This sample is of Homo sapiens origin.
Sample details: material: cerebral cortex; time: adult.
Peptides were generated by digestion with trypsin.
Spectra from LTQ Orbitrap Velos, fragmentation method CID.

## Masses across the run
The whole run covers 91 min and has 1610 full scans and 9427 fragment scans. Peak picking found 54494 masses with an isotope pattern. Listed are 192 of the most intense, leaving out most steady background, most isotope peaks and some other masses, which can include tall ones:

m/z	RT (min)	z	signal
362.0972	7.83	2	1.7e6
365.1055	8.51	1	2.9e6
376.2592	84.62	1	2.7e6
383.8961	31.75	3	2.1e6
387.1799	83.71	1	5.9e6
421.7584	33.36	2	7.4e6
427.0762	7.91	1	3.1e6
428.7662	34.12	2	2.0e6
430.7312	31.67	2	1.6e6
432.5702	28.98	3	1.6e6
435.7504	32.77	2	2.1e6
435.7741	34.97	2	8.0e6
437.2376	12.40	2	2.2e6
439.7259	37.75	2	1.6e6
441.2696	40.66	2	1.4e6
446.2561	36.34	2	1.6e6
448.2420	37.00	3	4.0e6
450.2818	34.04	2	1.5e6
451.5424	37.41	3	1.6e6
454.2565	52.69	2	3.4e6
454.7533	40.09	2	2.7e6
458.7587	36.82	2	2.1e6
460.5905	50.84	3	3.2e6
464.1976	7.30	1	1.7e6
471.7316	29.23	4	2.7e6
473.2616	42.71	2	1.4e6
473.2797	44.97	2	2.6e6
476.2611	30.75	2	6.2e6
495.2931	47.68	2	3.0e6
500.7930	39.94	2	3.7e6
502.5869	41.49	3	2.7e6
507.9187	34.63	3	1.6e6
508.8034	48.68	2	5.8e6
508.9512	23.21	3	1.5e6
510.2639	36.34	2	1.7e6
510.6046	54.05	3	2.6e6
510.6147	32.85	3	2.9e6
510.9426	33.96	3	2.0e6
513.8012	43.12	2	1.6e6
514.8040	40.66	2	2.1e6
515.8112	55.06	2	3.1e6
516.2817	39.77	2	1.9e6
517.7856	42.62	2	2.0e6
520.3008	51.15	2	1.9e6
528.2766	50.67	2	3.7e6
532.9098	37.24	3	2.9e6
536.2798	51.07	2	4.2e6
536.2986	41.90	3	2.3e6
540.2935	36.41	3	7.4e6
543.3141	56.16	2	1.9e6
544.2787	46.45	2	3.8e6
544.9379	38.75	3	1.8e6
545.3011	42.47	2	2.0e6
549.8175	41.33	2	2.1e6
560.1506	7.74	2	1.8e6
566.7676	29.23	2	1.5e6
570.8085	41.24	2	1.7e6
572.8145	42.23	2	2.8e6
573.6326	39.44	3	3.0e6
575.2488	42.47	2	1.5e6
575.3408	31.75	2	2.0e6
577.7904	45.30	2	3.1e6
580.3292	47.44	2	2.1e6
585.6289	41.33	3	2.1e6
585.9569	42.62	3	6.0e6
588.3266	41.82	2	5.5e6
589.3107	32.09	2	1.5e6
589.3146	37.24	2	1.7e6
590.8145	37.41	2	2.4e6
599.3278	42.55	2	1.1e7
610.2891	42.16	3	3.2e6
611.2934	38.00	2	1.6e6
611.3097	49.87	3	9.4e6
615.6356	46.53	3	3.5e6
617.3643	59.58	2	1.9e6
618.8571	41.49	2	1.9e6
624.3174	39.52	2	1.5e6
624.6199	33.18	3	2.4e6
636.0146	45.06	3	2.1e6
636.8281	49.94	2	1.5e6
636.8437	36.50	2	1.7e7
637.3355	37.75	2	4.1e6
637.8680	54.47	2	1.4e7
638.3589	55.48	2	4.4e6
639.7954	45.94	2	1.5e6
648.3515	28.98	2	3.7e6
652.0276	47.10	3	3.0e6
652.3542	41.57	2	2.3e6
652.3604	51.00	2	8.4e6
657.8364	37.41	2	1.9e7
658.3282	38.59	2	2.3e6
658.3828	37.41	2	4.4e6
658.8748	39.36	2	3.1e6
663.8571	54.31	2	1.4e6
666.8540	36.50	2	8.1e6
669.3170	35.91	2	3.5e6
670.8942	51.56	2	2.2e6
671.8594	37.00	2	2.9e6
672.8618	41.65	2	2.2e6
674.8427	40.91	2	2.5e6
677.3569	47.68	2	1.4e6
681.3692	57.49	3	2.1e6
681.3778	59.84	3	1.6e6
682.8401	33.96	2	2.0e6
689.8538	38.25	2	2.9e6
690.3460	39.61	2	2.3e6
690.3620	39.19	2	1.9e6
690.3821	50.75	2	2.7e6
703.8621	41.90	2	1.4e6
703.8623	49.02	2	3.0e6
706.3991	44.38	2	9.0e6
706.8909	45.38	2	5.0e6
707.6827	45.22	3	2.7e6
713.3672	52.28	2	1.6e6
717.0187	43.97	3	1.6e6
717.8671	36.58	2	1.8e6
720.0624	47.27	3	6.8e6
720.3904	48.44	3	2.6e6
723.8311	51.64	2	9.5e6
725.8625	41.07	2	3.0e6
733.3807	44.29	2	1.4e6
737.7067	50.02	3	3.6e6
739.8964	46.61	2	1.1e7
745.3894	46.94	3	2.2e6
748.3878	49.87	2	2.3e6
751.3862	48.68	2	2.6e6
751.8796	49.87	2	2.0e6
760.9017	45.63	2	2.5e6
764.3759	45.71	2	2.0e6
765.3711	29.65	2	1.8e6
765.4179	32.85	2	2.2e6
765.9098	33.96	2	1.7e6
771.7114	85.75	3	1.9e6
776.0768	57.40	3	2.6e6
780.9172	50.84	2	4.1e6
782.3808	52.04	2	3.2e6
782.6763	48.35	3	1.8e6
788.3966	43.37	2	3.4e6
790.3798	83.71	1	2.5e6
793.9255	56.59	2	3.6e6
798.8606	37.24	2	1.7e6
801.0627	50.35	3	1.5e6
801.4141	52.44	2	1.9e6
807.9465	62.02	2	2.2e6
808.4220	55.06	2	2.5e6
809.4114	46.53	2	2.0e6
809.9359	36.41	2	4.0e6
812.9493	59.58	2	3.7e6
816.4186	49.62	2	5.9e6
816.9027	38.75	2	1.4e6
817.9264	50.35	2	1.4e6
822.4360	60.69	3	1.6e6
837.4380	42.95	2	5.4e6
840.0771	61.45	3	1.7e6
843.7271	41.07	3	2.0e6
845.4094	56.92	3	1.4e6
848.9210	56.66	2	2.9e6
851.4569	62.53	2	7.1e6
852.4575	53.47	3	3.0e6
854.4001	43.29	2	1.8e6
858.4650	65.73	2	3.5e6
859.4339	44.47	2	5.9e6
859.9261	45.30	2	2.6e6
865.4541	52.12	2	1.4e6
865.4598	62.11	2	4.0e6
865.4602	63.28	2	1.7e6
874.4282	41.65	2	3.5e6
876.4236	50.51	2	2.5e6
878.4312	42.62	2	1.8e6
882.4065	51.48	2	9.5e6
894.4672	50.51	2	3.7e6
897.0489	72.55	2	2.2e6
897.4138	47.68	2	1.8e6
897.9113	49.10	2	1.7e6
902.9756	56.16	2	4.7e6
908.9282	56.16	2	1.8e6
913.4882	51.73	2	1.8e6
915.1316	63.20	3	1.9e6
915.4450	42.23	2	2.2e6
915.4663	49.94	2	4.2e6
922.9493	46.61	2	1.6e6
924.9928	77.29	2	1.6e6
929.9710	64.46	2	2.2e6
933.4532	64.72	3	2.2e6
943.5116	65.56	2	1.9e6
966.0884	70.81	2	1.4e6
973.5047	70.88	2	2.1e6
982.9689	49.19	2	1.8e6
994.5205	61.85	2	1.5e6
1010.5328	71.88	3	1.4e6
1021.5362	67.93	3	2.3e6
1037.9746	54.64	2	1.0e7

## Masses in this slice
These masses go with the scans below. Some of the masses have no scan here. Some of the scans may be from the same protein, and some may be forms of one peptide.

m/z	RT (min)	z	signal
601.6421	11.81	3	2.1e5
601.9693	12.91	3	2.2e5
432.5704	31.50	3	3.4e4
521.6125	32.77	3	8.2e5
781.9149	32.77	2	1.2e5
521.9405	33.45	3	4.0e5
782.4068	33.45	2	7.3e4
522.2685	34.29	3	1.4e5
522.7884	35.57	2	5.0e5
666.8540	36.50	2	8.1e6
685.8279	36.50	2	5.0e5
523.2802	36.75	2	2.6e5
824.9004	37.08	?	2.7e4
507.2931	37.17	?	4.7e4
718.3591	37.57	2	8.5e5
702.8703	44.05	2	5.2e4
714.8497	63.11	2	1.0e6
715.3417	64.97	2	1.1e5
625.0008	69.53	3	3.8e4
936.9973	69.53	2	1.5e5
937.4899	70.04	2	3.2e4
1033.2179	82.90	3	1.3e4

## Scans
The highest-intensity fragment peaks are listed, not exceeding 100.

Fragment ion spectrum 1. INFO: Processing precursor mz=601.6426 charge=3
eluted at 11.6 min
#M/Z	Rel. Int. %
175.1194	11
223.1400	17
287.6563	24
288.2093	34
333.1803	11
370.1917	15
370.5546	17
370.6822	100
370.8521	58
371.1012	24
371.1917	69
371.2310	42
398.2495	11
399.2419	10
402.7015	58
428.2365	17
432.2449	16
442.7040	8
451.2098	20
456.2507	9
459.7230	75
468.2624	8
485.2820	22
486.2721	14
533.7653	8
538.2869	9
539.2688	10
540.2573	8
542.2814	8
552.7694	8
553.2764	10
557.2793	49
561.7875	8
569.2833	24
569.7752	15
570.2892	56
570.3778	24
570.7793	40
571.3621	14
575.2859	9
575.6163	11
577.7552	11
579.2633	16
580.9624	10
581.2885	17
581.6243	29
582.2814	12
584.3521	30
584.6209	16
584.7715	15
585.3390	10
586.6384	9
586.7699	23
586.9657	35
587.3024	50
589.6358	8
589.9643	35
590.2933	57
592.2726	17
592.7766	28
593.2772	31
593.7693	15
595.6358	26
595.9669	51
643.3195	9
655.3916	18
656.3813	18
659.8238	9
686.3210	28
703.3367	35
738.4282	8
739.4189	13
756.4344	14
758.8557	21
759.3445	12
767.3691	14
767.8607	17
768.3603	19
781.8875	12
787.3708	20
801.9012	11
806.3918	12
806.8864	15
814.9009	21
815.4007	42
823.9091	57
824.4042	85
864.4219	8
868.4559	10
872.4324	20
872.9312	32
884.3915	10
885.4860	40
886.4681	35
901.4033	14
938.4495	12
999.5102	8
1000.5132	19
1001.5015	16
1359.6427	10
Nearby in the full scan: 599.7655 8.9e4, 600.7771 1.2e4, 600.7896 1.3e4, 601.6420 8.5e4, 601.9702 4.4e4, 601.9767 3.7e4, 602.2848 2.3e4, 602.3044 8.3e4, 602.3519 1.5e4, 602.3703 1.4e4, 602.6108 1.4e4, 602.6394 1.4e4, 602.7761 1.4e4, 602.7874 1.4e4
Putative peptide: RLQSIGTENTEENRR
Certainty: high
From: Fructose-bisphosphate aldolase A (ALDOA, P04075)
Peak assignments: 175.1194 y_1; 287.6563 y_4^2+; 398.2495 b_3; 402.7015 y_6^2+; 428.2365 y_3-NH3; 451.2098 y_7-NH3^2+; 459.7230 y_7^2+; 468.2624 b_4-NH3; 485.2820 b_4; 542.2814 b_10-NH3^2+; 557.2793 y_4-NH3; 595.6358 prec-H2O^3+; 595.9669 prec-NH3^3+; 655.3916 b_6; 659.8238 y_11^2+; 686.3210 y_5-NH3; 703.3367 y_5; 738.4282 b_7-H2O; 739.4189 b_7-NH3; 756.4344 b_7; 758.8557 y_13-NH3^2+; 767.3691 y_13^2+; 787.3708 y_6-NH3; 806.3918 b_14-NH3^2+; 806.8864 b_14-NH3^2+ isotope; 814.9009 b_14^2+; 815.4007 y_14-NH3^2+; 823.9091 y_14^2+; 824.4042 y_14^2+ isotope; 868.4559 b_8-NH3; 885.4860 b_8; 901.4033 y_7-NH3; 999.5102 b_9

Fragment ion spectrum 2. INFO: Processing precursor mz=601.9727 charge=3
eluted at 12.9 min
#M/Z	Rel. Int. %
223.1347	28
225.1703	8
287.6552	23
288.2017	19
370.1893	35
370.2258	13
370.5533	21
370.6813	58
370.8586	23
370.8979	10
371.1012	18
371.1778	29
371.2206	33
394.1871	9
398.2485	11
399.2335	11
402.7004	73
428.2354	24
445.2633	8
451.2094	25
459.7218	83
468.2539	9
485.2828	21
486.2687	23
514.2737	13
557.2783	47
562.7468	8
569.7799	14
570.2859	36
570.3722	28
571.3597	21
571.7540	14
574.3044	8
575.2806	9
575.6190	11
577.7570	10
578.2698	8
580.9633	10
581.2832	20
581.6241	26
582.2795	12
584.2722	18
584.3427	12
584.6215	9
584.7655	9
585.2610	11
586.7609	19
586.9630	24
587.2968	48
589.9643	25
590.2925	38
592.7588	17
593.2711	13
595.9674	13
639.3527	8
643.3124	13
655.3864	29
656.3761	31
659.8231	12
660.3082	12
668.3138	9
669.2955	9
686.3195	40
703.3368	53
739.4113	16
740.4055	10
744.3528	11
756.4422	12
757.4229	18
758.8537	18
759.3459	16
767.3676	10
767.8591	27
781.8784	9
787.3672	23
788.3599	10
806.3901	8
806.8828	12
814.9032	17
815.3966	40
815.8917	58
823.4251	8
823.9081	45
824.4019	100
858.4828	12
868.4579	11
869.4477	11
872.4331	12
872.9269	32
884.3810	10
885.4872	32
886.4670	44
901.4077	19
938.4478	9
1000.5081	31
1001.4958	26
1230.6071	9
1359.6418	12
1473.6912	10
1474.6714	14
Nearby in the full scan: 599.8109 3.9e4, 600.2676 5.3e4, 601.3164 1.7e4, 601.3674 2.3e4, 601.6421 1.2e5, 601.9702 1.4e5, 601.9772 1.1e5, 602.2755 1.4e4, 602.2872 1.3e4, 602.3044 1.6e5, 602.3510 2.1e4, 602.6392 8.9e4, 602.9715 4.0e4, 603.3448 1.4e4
Against scan 1, this peptide measures about 0.99 Da heavier. Shared peaks include scan 1's y_4^2+, y_5, y_6^2+, y_7^2+ and y_11^2+. Moved by the same mass: scan 1's b_3 to 399.2335, b_4 to 486.2687, b_6 to 656.3761, b_7 to 757.4229, b_8 to 886.4670.
Putative peptide: RLQ[Deamidated]SIGTENTEENRR
Certainty: fairly high
From: Fructose-bisphosphate aldolase A (ALDOA, P04075)
Peak assignments: 223.1347 y_3^2+; 287.6552 y_4^2+; 394.1871 y_6-NH3^2+; 399.2335 b_3; 402.7004 y_6^2+; 428.2354 y_3-NH3; 445.2633 y_3; 451.2094 y_7-NH3^2+; 459.7218 y_7^2+; 468.2539 b_4-H2O; 486.2687 b_4; 557.2783 y_4-NH3; 574.3044 y_4; 595.9674 prec-H2O^3+; 639.3527 b_6-NH3; 656.3761 b_6; 659.8231 y_11^2+; 686.3195 y_5-NH3; 703.3368 y_5; 739.4113 b_7-H2O; 740.4055 b_7-NH3; 757.4229 b_7; 758.8537 y_13-H2O^2+; 759.3459 y_13-NH3^2+; 767.8591 y_13^2+; 787.3672 y_6-NH3; 806.3901 b_14-H2O^2+; 806.8828 b_14-NH3^2+; 815.3966 b_14^2+; 815.8917 y_14-NH3^2+; 824.4019 y_14^2+; 868.4579 b_8-H2O; 869.4477 b_8-NH3; 886.4670 b_8; 901.4077 y_7-NH3; 1000.5081 b_9; 1230.6071 b_11; 1359.6418 b_12; 1473.6912 b_13

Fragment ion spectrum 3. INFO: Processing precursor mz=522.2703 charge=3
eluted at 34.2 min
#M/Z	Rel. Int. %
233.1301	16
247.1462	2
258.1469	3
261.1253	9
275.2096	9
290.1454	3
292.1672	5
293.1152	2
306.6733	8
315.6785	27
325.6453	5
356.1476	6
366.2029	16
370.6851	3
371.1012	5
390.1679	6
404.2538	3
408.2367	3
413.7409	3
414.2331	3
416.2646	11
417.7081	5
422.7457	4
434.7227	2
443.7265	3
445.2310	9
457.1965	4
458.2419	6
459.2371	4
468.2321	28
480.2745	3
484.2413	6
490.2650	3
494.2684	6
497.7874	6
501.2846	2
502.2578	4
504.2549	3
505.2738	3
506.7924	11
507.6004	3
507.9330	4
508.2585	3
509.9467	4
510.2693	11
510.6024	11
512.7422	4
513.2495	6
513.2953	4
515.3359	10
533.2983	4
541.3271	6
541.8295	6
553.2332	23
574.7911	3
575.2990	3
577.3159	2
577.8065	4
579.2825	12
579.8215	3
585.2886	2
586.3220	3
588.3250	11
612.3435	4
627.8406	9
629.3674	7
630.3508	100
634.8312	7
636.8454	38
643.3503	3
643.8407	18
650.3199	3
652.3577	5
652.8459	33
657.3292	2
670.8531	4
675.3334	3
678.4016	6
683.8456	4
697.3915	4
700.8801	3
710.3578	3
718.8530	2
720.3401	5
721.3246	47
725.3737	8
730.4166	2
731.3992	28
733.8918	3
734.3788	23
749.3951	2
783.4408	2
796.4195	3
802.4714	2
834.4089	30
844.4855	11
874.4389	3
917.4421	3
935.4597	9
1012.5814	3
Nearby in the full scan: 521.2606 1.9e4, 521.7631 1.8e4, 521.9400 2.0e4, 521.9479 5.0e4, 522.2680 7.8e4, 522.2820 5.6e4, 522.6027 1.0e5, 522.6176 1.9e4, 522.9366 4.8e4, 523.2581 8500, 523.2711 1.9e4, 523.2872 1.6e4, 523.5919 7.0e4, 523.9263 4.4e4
Putative peptide: PYQ[Deamidated]YPALTPEQ[Deamidated]KK
Certainty: high
From: Fructose-bisphosphate aldolase A (ALDOA, P04075)
Peak assignments: 233.1301 a_2; 258.1469 y_4-H2O^2+; 261.1253 b_2; 275.2096 y_2; 293.1152 internal YQ[Deamidated]; 306.6733 y_5-H2O^2+; 315.6785 y_5^2+; 356.1476 internal PEQ[Deamidated]; 366.2029 y_6^2+; 390.1679 b_3; 404.2538 y_3; 413.7409 y_7-H2O^2+; 414.2331 y_7-NH3^2+; 422.7457 y_7^2+; 457.1965 internal TPEQ[Deamidated]; 484.2413 internal PEQ[Deamidated]K; 497.7874 y_9-H2O^2+; 506.7924 y_9^2+; 533.2983 y_4; 553.2332 b_4; 588.3250 y_10^2+; 612.3435 y_5-H2O; 630.3508 y_5; 643.8407 y_11-H2O^2+; 652.8459 y_11^2+; 721.3246 b_6; 725.3737 y_12-H2O^2+; 731.3992 y_6; 734.3788 y_12^2+; 834.4089 b_7; 844.4855 y_7; 917.4421 b_8-H2O; 935.4597 b_8; 1012.5814 y_9

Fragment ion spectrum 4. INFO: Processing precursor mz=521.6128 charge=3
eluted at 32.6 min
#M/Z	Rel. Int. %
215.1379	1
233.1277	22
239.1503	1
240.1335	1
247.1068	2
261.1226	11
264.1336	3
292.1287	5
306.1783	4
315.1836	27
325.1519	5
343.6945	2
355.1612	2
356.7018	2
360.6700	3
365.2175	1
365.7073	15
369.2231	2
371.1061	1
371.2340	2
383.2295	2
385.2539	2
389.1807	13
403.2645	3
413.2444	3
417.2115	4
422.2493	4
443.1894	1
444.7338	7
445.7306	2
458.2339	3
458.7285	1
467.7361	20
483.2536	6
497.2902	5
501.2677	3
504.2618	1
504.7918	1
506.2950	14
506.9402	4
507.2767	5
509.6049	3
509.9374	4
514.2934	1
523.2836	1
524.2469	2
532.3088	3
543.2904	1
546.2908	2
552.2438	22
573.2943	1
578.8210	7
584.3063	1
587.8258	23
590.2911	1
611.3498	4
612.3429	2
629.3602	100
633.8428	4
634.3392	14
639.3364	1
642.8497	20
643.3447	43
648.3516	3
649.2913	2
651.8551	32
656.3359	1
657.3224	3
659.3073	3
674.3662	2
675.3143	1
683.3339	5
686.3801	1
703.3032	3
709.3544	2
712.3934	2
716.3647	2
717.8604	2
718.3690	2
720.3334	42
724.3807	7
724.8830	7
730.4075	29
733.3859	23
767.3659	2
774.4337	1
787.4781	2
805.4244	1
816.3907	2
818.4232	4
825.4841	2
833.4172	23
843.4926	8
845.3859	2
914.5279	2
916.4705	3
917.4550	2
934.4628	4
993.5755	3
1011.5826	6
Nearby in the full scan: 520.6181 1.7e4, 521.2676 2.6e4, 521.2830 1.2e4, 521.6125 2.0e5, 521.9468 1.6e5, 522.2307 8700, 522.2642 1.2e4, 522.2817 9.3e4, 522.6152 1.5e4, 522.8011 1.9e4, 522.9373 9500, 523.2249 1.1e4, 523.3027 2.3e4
Compared with scan 3, the neutral mass is about 1.97 Da lighter. The peaks in common include scan 3's b_2. Moved by the same mass, divided by the ion's charge: that scan's y_11^2+ to 651.8551, y_12^2+ to 733.3859.
Putative peptide: PYQYPALTPEQKK
Certainty: high
From: Fructose-bisphosphate aldolase A (ALDOA, P04075)
Peak assignments: 215.1379 internal LT; 233.1277 a_2; 261.1226 b_2; 264.1336 internal YQ-CO; 292.1287 internal YQ; 306.1783 y_5-H2O^2+; 315.1836 y_5^2+; 355.1612 internal PEQ; 356.7018 y_6-H2O^2+; 365.7073 y_6^2+; 383.2295 internal PALT; 385.2539 y_3-H2O; 389.1807 b_3; 403.2645 y_3; 413.2444 y_7-H2O^2+; 422.2493 y_7^2+; 483.2536 internal PEQK; 497.2902 y_9-H2O^2+; 506.2950 y_9^2+; 514.2934 y_4-H2O; 524.2469 a_4; 532.3088 y_4; 552.2438 b_4; 578.8210 y_10-H2O^2+; 587.8258 y_10^2+; 611.3498 y_5-H2O; 629.3602 y_5; 642.8497 y_11-H2O^2+; 643.3447 y_11-NH3^2+; 649.2913 b_5; 651.8551 y_11^2+; 703.3032 b_6-NH3; 712.3934 y_6-H2O; 720.3334 b_6; 724.3807 y_12-H2O^2+; 724.8830 y_12-H2O^2+ isotope; 730.4075 y_6; 733.3859 y_12^2+; 805.4244 a_7; 816.3907 b_7-NH3; 825.4841 y_7-H2O; 833.4172 b_7; 843.4926 y_7; 914.5279 y_8; 934.4628 b_8; 993.5755 y_9-H2O; 1011.5826 y_9

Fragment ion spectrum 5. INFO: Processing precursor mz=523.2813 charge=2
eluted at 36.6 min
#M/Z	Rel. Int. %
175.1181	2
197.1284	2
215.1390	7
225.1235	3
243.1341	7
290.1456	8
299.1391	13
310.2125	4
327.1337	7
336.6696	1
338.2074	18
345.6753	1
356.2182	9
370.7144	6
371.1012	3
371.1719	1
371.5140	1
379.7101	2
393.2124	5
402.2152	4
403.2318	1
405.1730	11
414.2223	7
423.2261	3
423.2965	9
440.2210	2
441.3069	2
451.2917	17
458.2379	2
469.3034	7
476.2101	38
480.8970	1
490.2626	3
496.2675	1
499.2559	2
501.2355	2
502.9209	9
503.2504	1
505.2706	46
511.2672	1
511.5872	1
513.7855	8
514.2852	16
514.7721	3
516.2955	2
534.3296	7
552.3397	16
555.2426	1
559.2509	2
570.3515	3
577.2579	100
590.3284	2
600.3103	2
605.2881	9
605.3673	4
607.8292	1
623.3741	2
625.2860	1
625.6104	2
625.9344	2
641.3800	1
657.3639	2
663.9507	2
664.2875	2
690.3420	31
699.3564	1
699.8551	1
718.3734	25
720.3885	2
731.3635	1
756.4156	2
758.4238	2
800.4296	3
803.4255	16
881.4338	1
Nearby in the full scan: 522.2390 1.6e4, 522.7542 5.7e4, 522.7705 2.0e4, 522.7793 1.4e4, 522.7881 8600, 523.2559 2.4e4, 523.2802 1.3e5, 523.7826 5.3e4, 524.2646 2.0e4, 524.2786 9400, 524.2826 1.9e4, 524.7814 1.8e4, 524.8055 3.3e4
Putative peptide: Q[Deamidated]LLLTADDR
Certainty: high
From: Fructose-bisphosphate aldolase A (ALDOA, P04075)
Peak assignments: 175.1181 y_1; 215.1390 a_2; 225.1235 b_2-H2O; 243.1341 b_2; 290.1456 y_2; 336.6696 y_6-H2O^2+; 338.2074 b_3-H2O; 345.6753 y_6^2+; 356.2182 b_3; 393.2124 y_7-H2O^2+; 402.2152 y_7^2+; 405.1730 y_3; 441.3069 a_4; 451.2917 b_4-H2O; 469.3034 b_4; 476.2101 y_4; 514.7721 prec-NH3^2+; 552.3397 b_5-H2O; 559.2509 y_5-H2O; 570.3515 b_5; 577.2579 y_5; 623.3741 b_6-H2O; 690.3420 y_6; 756.4156 b_7; 803.4255 y_7

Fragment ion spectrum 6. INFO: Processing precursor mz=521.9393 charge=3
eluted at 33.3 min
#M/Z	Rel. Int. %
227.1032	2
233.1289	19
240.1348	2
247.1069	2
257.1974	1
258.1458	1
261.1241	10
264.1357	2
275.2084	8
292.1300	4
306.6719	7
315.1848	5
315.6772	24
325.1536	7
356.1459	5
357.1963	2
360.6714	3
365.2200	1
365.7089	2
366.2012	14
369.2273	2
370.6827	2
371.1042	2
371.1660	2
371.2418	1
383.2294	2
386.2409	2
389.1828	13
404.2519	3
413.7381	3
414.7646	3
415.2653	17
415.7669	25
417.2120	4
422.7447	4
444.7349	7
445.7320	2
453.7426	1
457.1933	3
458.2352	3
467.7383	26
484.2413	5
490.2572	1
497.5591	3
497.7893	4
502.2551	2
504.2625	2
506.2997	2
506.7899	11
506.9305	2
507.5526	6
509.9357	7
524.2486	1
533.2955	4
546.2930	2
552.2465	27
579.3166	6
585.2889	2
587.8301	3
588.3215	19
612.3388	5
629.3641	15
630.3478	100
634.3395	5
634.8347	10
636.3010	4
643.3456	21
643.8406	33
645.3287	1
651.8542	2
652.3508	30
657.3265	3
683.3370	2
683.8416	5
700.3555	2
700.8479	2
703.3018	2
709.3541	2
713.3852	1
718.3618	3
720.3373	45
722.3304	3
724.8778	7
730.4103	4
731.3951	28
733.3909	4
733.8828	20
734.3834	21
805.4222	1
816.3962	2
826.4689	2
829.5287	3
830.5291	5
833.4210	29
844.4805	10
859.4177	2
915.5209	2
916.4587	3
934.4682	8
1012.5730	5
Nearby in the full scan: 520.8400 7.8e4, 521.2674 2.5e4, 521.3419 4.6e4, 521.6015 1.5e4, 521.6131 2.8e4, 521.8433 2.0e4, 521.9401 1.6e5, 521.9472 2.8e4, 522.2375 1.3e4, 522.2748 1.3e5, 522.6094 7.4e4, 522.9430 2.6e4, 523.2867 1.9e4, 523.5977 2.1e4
Against scan 3, this peptide measures about 0.99 Da lighter. Recurring here: scan 3's y_5^2+, y_6, y_6^2+, y_7, y_7^2+, y_9, y_9^2+ and y_10^2+. Moved by the same mass: scan 3's b_3 to 389.1828, b_4 to 552.2465, b_6 to 720.3373, b_7 to 833.4210, b_8 to 934.4682.
Putative peptide: PYQYPALTPEQ[Deamidated]KK
Certainty: high
From: Fructose-bisphosphate aldolase A (ALDOA, P04075)
Peak assignments: 227.1032 internal PE; 233.1289 a_2; 257.1974 y_2-H2O; 258.1458 y_4-H2O^2+; 261.1241 b_2; 264.1357 internal YQ-CO; 275.2084 y_2; 292.1300 internal YQ; 306.6719 y_5-H2O^2+; 315.6772 y_5^2+; 356.1459 internal PEQ[Deamidated]; 357.1963 y_6-H2O^2+; 366.2012 y_6^2+; 383.2294 internal PALT; 386.2409 y_3-H2O; 389.1828 b_3; 404.2519 y_3; 413.7381 y_7-H2O^2+; 422.7447 y_7^2+; 457.1933 internal TPEQ[Deamidated]; 484.2413 internal PEQ[Deamidated]K; 506.7899 y_9^2+; 524.2486 a_4; 533.2955 y_4; 552.2465 b_4; 579.3166 y_10-H2O^2+; 588.3215 y_10^2+; 612.3388 y_5-H2O; 630.3478 y_5; 643.3456 y_11-H2O^2+; 643.8406 y_11-NH3^2+; 652.3508 y_11^2+; 700.3555 b_12-H2O^2+; 700.8479 b_12-NH3^2+; 709.3541 b_12^2+; 713.3852 y_6-H2O; 720.3373 b_6; 724.8778 y_12-H2O^2+; 731.3951 y_6; 733.8828 y_12^2+; 734.3834 y_12^2+ isotope; 805.4222 a_7; 816.3962 b_7-NH3; 826.4689 y_7-H2O; 833.4210 b_7; 844.4805 y_7; 915.5209 y_8; 916.4587 b_8-H2O; 934.4682 b_8; 1012.5730 y_9

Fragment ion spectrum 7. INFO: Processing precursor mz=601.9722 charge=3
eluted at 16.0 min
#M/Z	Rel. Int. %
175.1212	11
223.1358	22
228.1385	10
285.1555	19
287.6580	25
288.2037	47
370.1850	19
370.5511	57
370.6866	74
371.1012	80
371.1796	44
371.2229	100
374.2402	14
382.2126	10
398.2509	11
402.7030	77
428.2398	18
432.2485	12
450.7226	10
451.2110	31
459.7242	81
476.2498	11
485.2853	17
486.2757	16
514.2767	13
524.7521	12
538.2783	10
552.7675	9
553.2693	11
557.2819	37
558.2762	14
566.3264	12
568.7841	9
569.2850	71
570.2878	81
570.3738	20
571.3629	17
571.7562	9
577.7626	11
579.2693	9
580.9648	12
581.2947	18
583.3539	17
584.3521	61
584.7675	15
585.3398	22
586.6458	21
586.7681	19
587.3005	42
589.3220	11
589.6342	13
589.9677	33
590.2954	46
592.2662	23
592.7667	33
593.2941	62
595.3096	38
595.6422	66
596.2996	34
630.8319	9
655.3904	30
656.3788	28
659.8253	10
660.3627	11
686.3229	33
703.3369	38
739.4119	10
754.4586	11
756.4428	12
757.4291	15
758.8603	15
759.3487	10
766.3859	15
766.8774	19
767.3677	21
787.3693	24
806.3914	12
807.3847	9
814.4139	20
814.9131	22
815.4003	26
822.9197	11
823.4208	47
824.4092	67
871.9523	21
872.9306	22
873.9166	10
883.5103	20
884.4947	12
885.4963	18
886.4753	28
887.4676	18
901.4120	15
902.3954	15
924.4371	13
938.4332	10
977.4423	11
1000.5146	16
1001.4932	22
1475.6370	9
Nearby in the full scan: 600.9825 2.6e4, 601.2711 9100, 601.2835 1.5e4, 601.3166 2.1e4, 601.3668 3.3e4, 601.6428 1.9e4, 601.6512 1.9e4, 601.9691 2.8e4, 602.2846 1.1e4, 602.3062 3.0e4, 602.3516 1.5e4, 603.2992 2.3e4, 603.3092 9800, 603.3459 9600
Same precursor as scan 2, but 3 min later. Recurring here: that scan's b_14^2+, y_3^2+, y_4^2+, y_5, y_6^2+, y_7^2+, y_11^2+ and y_14^2+.
Putative peptide: RLQ[Deamidated]SIGTENTEENRR
Certainty: fairly high
From: Fructose-bisphosphate aldolase A (ALDOA, P04075)
Peak assignments: 175.1212 y_1; 223.1358 y_3^2+; 287.6580 y_4^2+; 382.2126 b_3-NH3; 402.7030 y_6^2+; 428.2398 y_3-NH3; 450.7226 y_7-H2O^2+; 451.2110 y_7-NH3^2+; 459.7242 y_7^2+; 486.2757 b_4; 557.2819 y_4-NH3; 596.2996 prec-NH3^3+; 656.3788 b_6; 659.8253 y_11^2+; 686.3229 y_5-NH3; 703.3369 y_5; 739.4119 b_7-H2O; 757.4291 b_7; 758.8603 y_13-H2O^2+; 759.3487 y_13-NH3^2+; 787.3693 y_6-NH3; 806.3914 b_14-H2O^2+; 815.4003 b_14^2+; 824.4092 y_14^2+; 886.4753 b_8; 901.4120 y_7-NH3; 1000.5146 b_9

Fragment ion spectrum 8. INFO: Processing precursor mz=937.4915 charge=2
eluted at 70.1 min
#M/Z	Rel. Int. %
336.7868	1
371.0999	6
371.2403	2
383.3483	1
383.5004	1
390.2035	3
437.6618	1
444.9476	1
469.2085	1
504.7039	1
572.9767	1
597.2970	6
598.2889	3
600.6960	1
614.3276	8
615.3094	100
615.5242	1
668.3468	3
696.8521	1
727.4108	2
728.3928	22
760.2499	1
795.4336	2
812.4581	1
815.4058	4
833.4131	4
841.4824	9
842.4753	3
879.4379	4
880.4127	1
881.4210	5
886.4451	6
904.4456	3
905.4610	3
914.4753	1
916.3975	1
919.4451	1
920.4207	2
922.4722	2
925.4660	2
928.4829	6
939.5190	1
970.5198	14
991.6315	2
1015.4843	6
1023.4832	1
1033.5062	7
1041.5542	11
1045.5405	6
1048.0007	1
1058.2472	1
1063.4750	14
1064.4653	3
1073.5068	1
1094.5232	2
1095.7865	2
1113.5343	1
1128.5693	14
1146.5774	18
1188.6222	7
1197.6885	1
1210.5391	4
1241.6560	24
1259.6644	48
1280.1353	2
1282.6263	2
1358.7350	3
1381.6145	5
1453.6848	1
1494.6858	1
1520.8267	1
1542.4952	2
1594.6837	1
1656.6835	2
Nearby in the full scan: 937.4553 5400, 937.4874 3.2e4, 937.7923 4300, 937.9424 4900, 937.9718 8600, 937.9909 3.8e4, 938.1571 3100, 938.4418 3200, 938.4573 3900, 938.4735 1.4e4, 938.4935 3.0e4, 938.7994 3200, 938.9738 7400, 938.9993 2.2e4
Putative peptide: TIDWVAFAEIIPQNQ[Deamidated]K
Certainty: low
Other possibilities: TIDWVAFAEIIPQN[Deamidated]QK [very low]; TIDWVAFAEIIPQ[Deamidated]NQK [very low]
From: ATP synthase peripheral stalk subunit d, mitochondrial (ATP5PD, O75947)
Peak assignments, taking the likeliest candidate: 390.2035 y_3; 597.2970 b_5-H2O; 598.2889 y_5-NH3; 615.3094 b_5; 668.3468 b_6-H2O; 728.3928 y_6; 815.4058 b_7-H2O; 833.4131 b_7; 841.4824 y_7; 886.4451 b_8-H2O; 904.4456 b_8; 928.4829 prec-H2O^2+; 970.5198 y_8; 1015.4843 b_9-H2O; 1033.5062 b_9; 1041.5542 y_9; 1128.5693 b_10-H2O; 1146.5774 b_10; 1188.6222 y_10; 1241.6560 b_11-H2O; 1259.6644 b_11; 1358.7350 y_12

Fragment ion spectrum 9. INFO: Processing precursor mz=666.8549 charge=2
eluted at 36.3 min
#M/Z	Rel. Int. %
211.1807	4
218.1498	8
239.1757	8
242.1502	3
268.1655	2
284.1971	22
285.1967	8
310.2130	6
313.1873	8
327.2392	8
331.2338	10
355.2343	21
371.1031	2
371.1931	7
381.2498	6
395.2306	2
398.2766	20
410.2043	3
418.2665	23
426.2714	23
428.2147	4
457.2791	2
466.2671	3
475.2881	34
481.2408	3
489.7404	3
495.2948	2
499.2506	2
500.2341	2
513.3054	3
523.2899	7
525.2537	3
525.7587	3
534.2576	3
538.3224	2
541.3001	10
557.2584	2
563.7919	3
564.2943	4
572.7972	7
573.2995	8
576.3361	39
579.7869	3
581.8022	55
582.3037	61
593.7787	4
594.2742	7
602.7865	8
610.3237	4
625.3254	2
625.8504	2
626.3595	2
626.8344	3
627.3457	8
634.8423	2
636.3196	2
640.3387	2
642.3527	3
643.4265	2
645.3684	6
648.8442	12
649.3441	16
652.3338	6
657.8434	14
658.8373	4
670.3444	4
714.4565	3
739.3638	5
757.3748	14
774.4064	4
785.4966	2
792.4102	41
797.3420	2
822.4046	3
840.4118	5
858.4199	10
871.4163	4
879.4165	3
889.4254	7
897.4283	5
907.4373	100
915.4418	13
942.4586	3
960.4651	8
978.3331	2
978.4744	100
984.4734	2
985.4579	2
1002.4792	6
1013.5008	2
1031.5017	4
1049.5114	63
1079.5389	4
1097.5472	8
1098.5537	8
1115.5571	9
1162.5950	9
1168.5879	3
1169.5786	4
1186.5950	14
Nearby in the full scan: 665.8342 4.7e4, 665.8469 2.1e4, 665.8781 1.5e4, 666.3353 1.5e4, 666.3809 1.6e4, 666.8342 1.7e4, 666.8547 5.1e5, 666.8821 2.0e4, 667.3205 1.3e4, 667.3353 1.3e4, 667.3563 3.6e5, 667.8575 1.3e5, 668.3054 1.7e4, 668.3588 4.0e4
Putative peptide: GILAADESTGSIAK
Certainty: high
From: Fructose-bisphosphate aldolase A (ALDOA, P04075)
Peak assignments: 218.1498 y_2; 284.1971 b_3; 327.2392 a_4; 331.2338 y_3; 355.2343 b_4; 371.1931 internal LAAD; 398.2766 a_5; 418.2665 y_4; 426.2714 b_5; 457.2791 y_5-H2O; 475.2881 y_5; 489.7404 y_10^2+; 513.3054 a_6; 523.2899 b_6-H2O; 541.3001 b_6; 572.7972 y_12-H2O^2+; 573.2995 y_12-H2O^2+ isotope; 576.3361 y_6; 581.8022 y_12^2+; 582.3037 y_12^2+ isotope; 652.3338 b_7-H2O; 657.8434 prec-H2O^2+; 670.3444 b_7; 739.3638 b_8-H2O; 757.3748 b_8; 774.4064 y_8-H2O; 792.4102 y_8; 840.4118 b_9-H2O; 858.4199 b_9; 889.4254 y_9-H2O; 897.4283 b_10-H2O; 907.4373 y_9; 915.4418 b_10; 960.4651 y_10-H2O; 978.4744 y_10; 1002.4792 b_11; 1031.5017 y_11-H2O; 1049.5114 y_11; 1097.5472 b_12-H2O; 1098.5537 b_12-H2O isotope; 1115.5571 b_12; 1162.5950 y_12; 1168.5879 b_13-H2O; 1186.5950 b_13

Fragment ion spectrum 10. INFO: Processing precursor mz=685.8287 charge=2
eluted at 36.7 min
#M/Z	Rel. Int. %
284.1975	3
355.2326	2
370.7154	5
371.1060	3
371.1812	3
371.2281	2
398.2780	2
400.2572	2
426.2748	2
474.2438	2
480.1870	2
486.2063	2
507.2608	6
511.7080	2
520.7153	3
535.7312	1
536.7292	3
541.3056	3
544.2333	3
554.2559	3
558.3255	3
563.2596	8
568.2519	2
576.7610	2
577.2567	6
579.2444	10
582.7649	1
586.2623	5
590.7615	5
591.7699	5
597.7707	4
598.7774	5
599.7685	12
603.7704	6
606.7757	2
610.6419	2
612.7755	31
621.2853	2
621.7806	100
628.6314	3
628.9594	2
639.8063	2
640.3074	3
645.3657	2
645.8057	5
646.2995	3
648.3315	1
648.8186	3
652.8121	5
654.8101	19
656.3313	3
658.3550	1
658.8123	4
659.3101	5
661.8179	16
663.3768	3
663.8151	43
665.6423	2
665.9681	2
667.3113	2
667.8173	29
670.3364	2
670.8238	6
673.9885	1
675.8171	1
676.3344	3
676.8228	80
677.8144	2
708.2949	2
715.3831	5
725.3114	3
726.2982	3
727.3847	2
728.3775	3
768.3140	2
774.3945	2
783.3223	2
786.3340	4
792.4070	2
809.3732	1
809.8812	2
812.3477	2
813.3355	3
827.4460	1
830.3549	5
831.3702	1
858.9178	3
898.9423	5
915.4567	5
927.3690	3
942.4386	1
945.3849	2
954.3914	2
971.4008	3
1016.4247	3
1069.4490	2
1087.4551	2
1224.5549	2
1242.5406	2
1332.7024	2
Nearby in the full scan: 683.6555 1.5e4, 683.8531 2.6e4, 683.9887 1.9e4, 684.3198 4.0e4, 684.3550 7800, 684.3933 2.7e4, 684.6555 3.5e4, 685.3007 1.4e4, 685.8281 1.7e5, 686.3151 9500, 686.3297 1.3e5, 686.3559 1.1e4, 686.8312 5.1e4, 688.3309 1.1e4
Putative peptide: GILAADESTGSIAK, carrying a calcium ion in place of two protons (+37.947 Da) at an undetermined site
Certainty: low
From: Fructose-bisphosphate aldolase A (ALDOA, P04075), if the peptide is right
Peak assignments: 284.1975 b_3; 355.2326 b_4; 398.2780 a_5; 400.2572 y_4-H2O; 426.2748 b_5; 544.2333 y_11^2+; 558.3255 y_6-H2O; 579.2444 b_6; 591.7699 y_12-H2O^2+; 645.3657 y_7-H2O; 663.3768 y_7; 676.8228 prec-H2O^2+; 708.2949 b_7; 774.3945 y_8-H2O; 792.4070 y_8; 927.3690 y_9-H2O; 945.3849 y_9; 1016.4247 y_10; 1069.4490 y_11-H2O; 1087.4551 y_11; 1224.5549 b_13

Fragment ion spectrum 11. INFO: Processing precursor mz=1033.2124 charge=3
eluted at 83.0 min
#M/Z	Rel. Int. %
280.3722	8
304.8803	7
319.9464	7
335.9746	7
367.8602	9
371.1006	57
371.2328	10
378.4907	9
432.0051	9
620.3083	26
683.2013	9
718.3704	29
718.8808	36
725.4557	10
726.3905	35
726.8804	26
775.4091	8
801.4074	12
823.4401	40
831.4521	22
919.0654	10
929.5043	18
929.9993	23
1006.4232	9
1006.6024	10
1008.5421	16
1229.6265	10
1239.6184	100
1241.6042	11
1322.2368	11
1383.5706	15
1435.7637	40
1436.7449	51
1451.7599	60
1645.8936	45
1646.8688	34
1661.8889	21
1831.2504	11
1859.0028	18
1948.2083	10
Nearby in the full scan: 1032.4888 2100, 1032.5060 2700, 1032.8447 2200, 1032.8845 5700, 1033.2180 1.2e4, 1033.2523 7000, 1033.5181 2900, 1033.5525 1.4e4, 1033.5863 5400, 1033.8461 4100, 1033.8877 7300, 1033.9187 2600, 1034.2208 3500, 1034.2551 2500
Putative peptide: YAHLVDVGQVGVNVPIPVPLPMFSFTGSR via the M+1 peak
Certainty: low
From: Methylmalonate-semialdehyde/malonate-semialdehyde dehydrogenase [acylating], mitochondrial (ALDH6A1, Q02252), if the peptide is right
Peak assignments: 620.3083 y_11^2+; 718.3704 y_13^2+; 726.3905 b_14^2+; 823.4401 y_15^2+; 831.4521 b_16^2+; 929.5043 b_18^2+; 929.9993 y_17^2+; 1239.6184 y_11; 1435.7637 y_13; 1451.7599 b_14; 1645.8936 y_15; 1661.8889 b_16; 1859.0028 y_17

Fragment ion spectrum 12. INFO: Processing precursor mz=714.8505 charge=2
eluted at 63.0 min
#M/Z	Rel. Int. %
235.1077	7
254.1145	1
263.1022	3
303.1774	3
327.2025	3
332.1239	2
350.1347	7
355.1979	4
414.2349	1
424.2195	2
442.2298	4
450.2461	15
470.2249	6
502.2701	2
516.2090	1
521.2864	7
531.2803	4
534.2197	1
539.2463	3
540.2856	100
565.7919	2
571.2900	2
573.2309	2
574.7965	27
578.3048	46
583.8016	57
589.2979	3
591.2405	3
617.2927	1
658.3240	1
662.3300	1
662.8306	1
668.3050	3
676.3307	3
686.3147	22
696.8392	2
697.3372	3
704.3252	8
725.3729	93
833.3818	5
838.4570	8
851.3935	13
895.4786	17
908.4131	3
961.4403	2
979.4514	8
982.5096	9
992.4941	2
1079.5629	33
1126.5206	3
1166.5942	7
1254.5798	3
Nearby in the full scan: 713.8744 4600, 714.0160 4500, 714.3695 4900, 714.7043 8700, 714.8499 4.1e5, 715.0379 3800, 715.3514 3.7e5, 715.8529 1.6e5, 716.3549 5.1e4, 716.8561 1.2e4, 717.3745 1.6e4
Putative peptide: DFSPSGIFGAFQR
Certainty: high
From: ATP synthase F(0) complex subunit f, mitochondrial (ATP5MF, P56134)
Peak assignments: 235.1077 a_2; 263.1022 b_2; 303.1774 y_2; 332.1239 b_3-H2O; 350.1347 b_3; 355.1979 internal PSGI; 450.2461 y_3; 502.2701 internal PSGIF; 516.2090 b_5-H2O; 521.2864 y_4; 531.2803 y_10-H2O^2+; 534.2197 b_5; 540.2856 y_10^2+; 573.2309 b_6-H2O; 574.7965 y_11-H2O^2+; 578.3048 y_5; 583.8016 y_11^2+; 591.2405 b_6; 676.3307 a_7; 686.3147 b_7-H2O; 704.3252 b_7; 725.3729 y_6; 833.3818 b_8-H2O; 838.4570 y_7; 851.3935 b_8; 895.4786 y_8; 908.4131 b_9; 961.4403 b_10-H2O; 979.4514 b_10; 982.5096 y_9; 1079.5629 y_10; 1126.5206 b_11; 1166.5942 y_11; 1254.5798 b_12

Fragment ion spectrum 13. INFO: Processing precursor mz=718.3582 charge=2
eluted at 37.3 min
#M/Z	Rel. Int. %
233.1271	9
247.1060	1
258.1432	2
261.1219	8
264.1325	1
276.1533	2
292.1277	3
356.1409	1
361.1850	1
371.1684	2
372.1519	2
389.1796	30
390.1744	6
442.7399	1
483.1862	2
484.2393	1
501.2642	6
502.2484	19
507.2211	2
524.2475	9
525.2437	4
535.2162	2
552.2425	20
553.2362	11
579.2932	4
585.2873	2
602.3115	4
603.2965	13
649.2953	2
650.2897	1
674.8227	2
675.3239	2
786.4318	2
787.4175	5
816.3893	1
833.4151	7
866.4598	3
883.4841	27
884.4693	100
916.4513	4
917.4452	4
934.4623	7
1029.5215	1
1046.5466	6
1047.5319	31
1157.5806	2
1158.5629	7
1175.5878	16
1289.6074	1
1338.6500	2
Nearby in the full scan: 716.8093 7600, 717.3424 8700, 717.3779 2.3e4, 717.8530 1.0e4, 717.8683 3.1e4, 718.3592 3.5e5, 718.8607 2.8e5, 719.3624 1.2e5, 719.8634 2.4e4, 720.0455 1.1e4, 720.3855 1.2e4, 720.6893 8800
Against scan 6, the neutral mass is about 128.09 Da lighter. Shared peaks include that scan's b_2, b_3, b_4, b_7 and b_8. Moved by the same mass: that scan's y_3 to 276.1533 (y_2 here), y_5 to 502.2484 (y_4 here), y_6 to 603.2965 (y_5 here), y_8 to 787.4175 (y_7 here), y_9 to 884.4693 (y_8 here).
Putative peptide: PYQYPALTPEQ[Deamidated]K
Certainty: high
From: Fructose-bisphosphate aldolase A (ALDOA, P04075)
Peak assignments: 233.1271 a_2; 258.1432 y_2-H2O; 261.1219 b_2; 264.1325 internal YQ-CO; 276.1533 y_2; 292.1277 internal YQ; 356.1409 internal PEQ[Deamidated]; 361.1850 a_3; 371.1684 b_3-H2O; 372.1519 b_3-NH3; 389.1796 b_3; 442.7399 y_8^2+; 484.2393 y_4-H2O; 502.2484 y_4; 524.2475 a_4; 535.2162 b_4-NH3; 552.2425 b_4; 579.2932 y_10-H2O^2+; 585.2873 y_5-H2O; 603.2965 y_5; 649.2953 b_5; 787.4175 y_7; 816.3893 b_7-NH3; 833.4151 b_7; 866.4598 y_8-H2O; 884.4693 y_8; 916.4513 b_8-H2O; 934.4623 b_8; 1029.5215 y_9-H2O; 1047.5319 y_9; 1157.5806 y_10-H2O; 1158.5629 y_10-NH3; 1175.5878 y_10; 1289.6074 b_11; 1338.6500 y_11

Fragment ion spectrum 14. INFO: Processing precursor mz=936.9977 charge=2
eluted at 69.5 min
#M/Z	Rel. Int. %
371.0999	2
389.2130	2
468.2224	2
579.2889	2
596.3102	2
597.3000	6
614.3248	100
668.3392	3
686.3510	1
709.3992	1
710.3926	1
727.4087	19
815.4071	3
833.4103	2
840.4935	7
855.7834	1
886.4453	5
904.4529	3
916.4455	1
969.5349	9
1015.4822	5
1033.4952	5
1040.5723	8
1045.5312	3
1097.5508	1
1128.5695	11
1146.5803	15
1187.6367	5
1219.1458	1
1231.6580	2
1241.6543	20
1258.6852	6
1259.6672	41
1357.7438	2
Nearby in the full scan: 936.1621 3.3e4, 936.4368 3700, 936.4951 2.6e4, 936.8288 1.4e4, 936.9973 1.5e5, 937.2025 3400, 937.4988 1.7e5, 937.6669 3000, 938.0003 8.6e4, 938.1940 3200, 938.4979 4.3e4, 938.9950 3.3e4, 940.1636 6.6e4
Putative peptide: TIDWVAFAEIIPQNQK
Certainty: high
From: ATP synthase peripheral stalk subunit d, mitochondrial (ATP5PD, O75947)
Peak assignments: 389.2130 y_3; 468.2224 internal PQNQ; 597.3000 b_5-H2O; 614.3248 y_5; 668.3392 b_6-H2O; 686.3510 b_6; 727.4087 y_6; 815.4071 b_7-H2O; 833.4103 b_7; 840.4935 y_7; 886.4453 b_8-H2O; 904.4529 b_8; 969.5349 y_8; 1015.4822 b_9-H2O; 1033.4952 b_9; 1040.5723 y_9; 1128.5695 b_10-H2O; 1146.5803 b_10; 1187.6367 y_10; 1241.6543 b_11-H2O; 1258.6852 y_11; 1259.6672 b_11; 1357.7438 y_12

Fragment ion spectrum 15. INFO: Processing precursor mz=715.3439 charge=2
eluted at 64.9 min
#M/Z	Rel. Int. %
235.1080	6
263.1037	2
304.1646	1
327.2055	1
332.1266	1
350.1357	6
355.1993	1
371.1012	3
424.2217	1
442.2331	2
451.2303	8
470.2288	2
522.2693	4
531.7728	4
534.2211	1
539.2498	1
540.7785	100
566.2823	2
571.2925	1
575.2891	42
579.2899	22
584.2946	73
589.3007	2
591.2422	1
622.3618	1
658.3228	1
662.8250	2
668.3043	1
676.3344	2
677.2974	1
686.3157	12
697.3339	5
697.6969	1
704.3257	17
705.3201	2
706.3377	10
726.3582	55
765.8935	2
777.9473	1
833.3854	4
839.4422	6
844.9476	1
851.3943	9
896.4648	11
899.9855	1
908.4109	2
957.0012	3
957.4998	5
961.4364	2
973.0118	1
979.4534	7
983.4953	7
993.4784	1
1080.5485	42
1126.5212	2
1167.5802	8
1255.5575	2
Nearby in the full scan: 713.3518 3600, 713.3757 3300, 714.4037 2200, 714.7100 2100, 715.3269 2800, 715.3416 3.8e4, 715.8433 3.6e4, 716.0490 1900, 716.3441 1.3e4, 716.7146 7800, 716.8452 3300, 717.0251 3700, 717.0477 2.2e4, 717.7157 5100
Relative to scan 12, the neutral mass is about 0.99 Da heavier. The peaks in common include scan 12's b_3, b_5, b_6, b_7, b_8, b_9, b_10 and b_11. Shifted by that mass: scan 12's b_12 to 1255.5575, y_2 to 304.1646, y_3 to 451.2303, y_4 to 522.2693, y_5 to 579.2899.
Putative peptide: DFSPSGIFGAFQ[Deamidated]R
Certainty: high
From: ATP synthase F(0) complex subunit f, mitochondrial (ATP5MF, P56134)
Peak assignments: 235.1080 a_2; 263.1037 b_2; 304.1646 y_2; 332.1266 b_3-H2O; 350.1357 b_3; 355.1993 internal PSGI; 451.2303 y_3; 522.2693 y_4; 531.7728 y_10-H2O^2+; 534.2211 b_5; 540.7785 y_10^2+; 575.2891 y_11-H2O^2+; 579.2899 y_5; 584.2946 y_11^2+; 591.2422 b_6; 676.3344 a_7; 686.3157 b_7-H2O; 704.3257 b_7; 706.3377 prec-H2O^2+; 726.3582 y_6; 833.3854 b_8-H2O; 839.4422 y_7; 851.3943 b_8; 896.4648 y_8; 908.4109 b_9; 961.4364 b_10-H2O; 979.4534 b_10; 983.4953 y_9; 1080.5485 y_10; 1126.5212 b_11; 1167.5802 y_11; 1255.5575 b_12

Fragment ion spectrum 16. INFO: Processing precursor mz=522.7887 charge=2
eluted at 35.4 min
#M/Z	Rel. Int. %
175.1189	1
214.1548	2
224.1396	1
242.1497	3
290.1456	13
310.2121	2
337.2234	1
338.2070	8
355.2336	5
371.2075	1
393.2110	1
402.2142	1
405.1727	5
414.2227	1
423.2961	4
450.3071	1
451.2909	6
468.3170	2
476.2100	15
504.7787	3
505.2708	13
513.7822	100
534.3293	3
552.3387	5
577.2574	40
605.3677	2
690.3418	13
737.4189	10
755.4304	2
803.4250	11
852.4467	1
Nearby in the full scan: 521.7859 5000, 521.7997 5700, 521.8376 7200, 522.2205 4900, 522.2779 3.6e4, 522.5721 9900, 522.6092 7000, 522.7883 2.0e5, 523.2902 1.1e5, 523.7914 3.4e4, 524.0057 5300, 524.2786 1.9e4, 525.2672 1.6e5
Compared with scan 5, this peptide measures about 0.99 Da lighter. Recurring here: that scan's y_1, y_2, y_3, y_4, y_5, y_6, y_7 and y_7^2+. Moved by the same mass: scan 5's b_2 to 242.1497, b_3 to 355.2336, b_4 to 468.3170, b_7 to 755.4304.
Putative peptide: QLLLTADDR
Certainty: high
From: Fructose-bisphosphate aldolase A (ALDOA, P04075)
Peak assignments: 175.1189 y_1; 214.1548 a_2; 224.1396 b_2-H2O; 242.1497 b_2; 290.1456 y_2; 337.2234 b_3-H2O; 338.2070 b_3-NH3; 355.2336 b_3; 393.2110 y_7-H2O^2+; 402.2142 y_7^2+; 405.1727 y_3; 450.3071 b_4-H2O; 451.2909 b_4-NH3; 468.3170 b_4; 476.2100 y_4; 513.7822 prec-H2O^2+; 552.3387 b_5-NH3; 577.2574 y_5; 690.3418 y_6; 737.4189 b_7-H2O; 755.4304 b_7; 803.4250 y_7; 852.4467 b_8-H2O

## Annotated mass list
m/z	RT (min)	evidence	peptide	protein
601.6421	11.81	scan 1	RLQSIGTENTEENRR	ALDOA
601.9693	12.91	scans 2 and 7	RLQ[Deamidated]SIGTENTEENRR	ALDOA
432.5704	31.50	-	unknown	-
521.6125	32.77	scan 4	PYQYPALTPEQKK	ALDOA
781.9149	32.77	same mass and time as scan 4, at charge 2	PYQYPALTPEQKK	ALDOA
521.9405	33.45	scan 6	PYQYPALTPEQ[Deamidated]KK	ALDOA
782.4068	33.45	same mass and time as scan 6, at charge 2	PYQYPALTPEQ[Deamidated]KK	ALDOA
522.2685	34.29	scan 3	PYQ[Deamidated]YPALTPEQ[Deamidated]KK	ALDOA
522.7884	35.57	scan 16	QLLLTADDR	ALDOA
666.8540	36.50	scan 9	GILAADESTGSIAK	ALDOA
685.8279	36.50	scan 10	GILAADESTGSIAK plus a calcium ion in place of two protons (+37.947 Da), site not determined (only a guess)	ALDOA, if the peptide is right
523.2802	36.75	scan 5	Q[Deamidated]LLLTADDR	ALDOA
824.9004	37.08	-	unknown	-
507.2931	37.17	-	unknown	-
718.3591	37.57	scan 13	PYQYPALTPEQ[Deamidated]K	ALDOA
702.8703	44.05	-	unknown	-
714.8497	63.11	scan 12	DFSPSGIFGAFQR	ATP5MF
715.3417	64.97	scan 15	DFSPSGIFGAFQ[Deamidated]R	ATP5MF
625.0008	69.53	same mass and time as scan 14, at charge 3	TIDWVAFAEIIPQNQK	ATP5PD
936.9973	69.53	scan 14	TIDWVAFAEIIPQNQK	ATP5PD
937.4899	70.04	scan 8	TIDWVAFAEIIPQNQ[Deamidated]K (site uncertain)	ATP5PD
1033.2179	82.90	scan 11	YAHLVDVGQVGVNVPIPVPLPMFSFTGSR via the M+1 peak (uncertain)	ALDH6A1, if the peptide is right

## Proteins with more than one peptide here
- Scans 1, 2, 3, 4, 5, 6, 7, 9, 13 and 16: 5 peptides of Fructose-bisphosphate aldolase A (ALDOA, P04075). These scans cover residues 2-14, 29-57 and 61-69 of its 364 residues. Scan 10 may belong here too.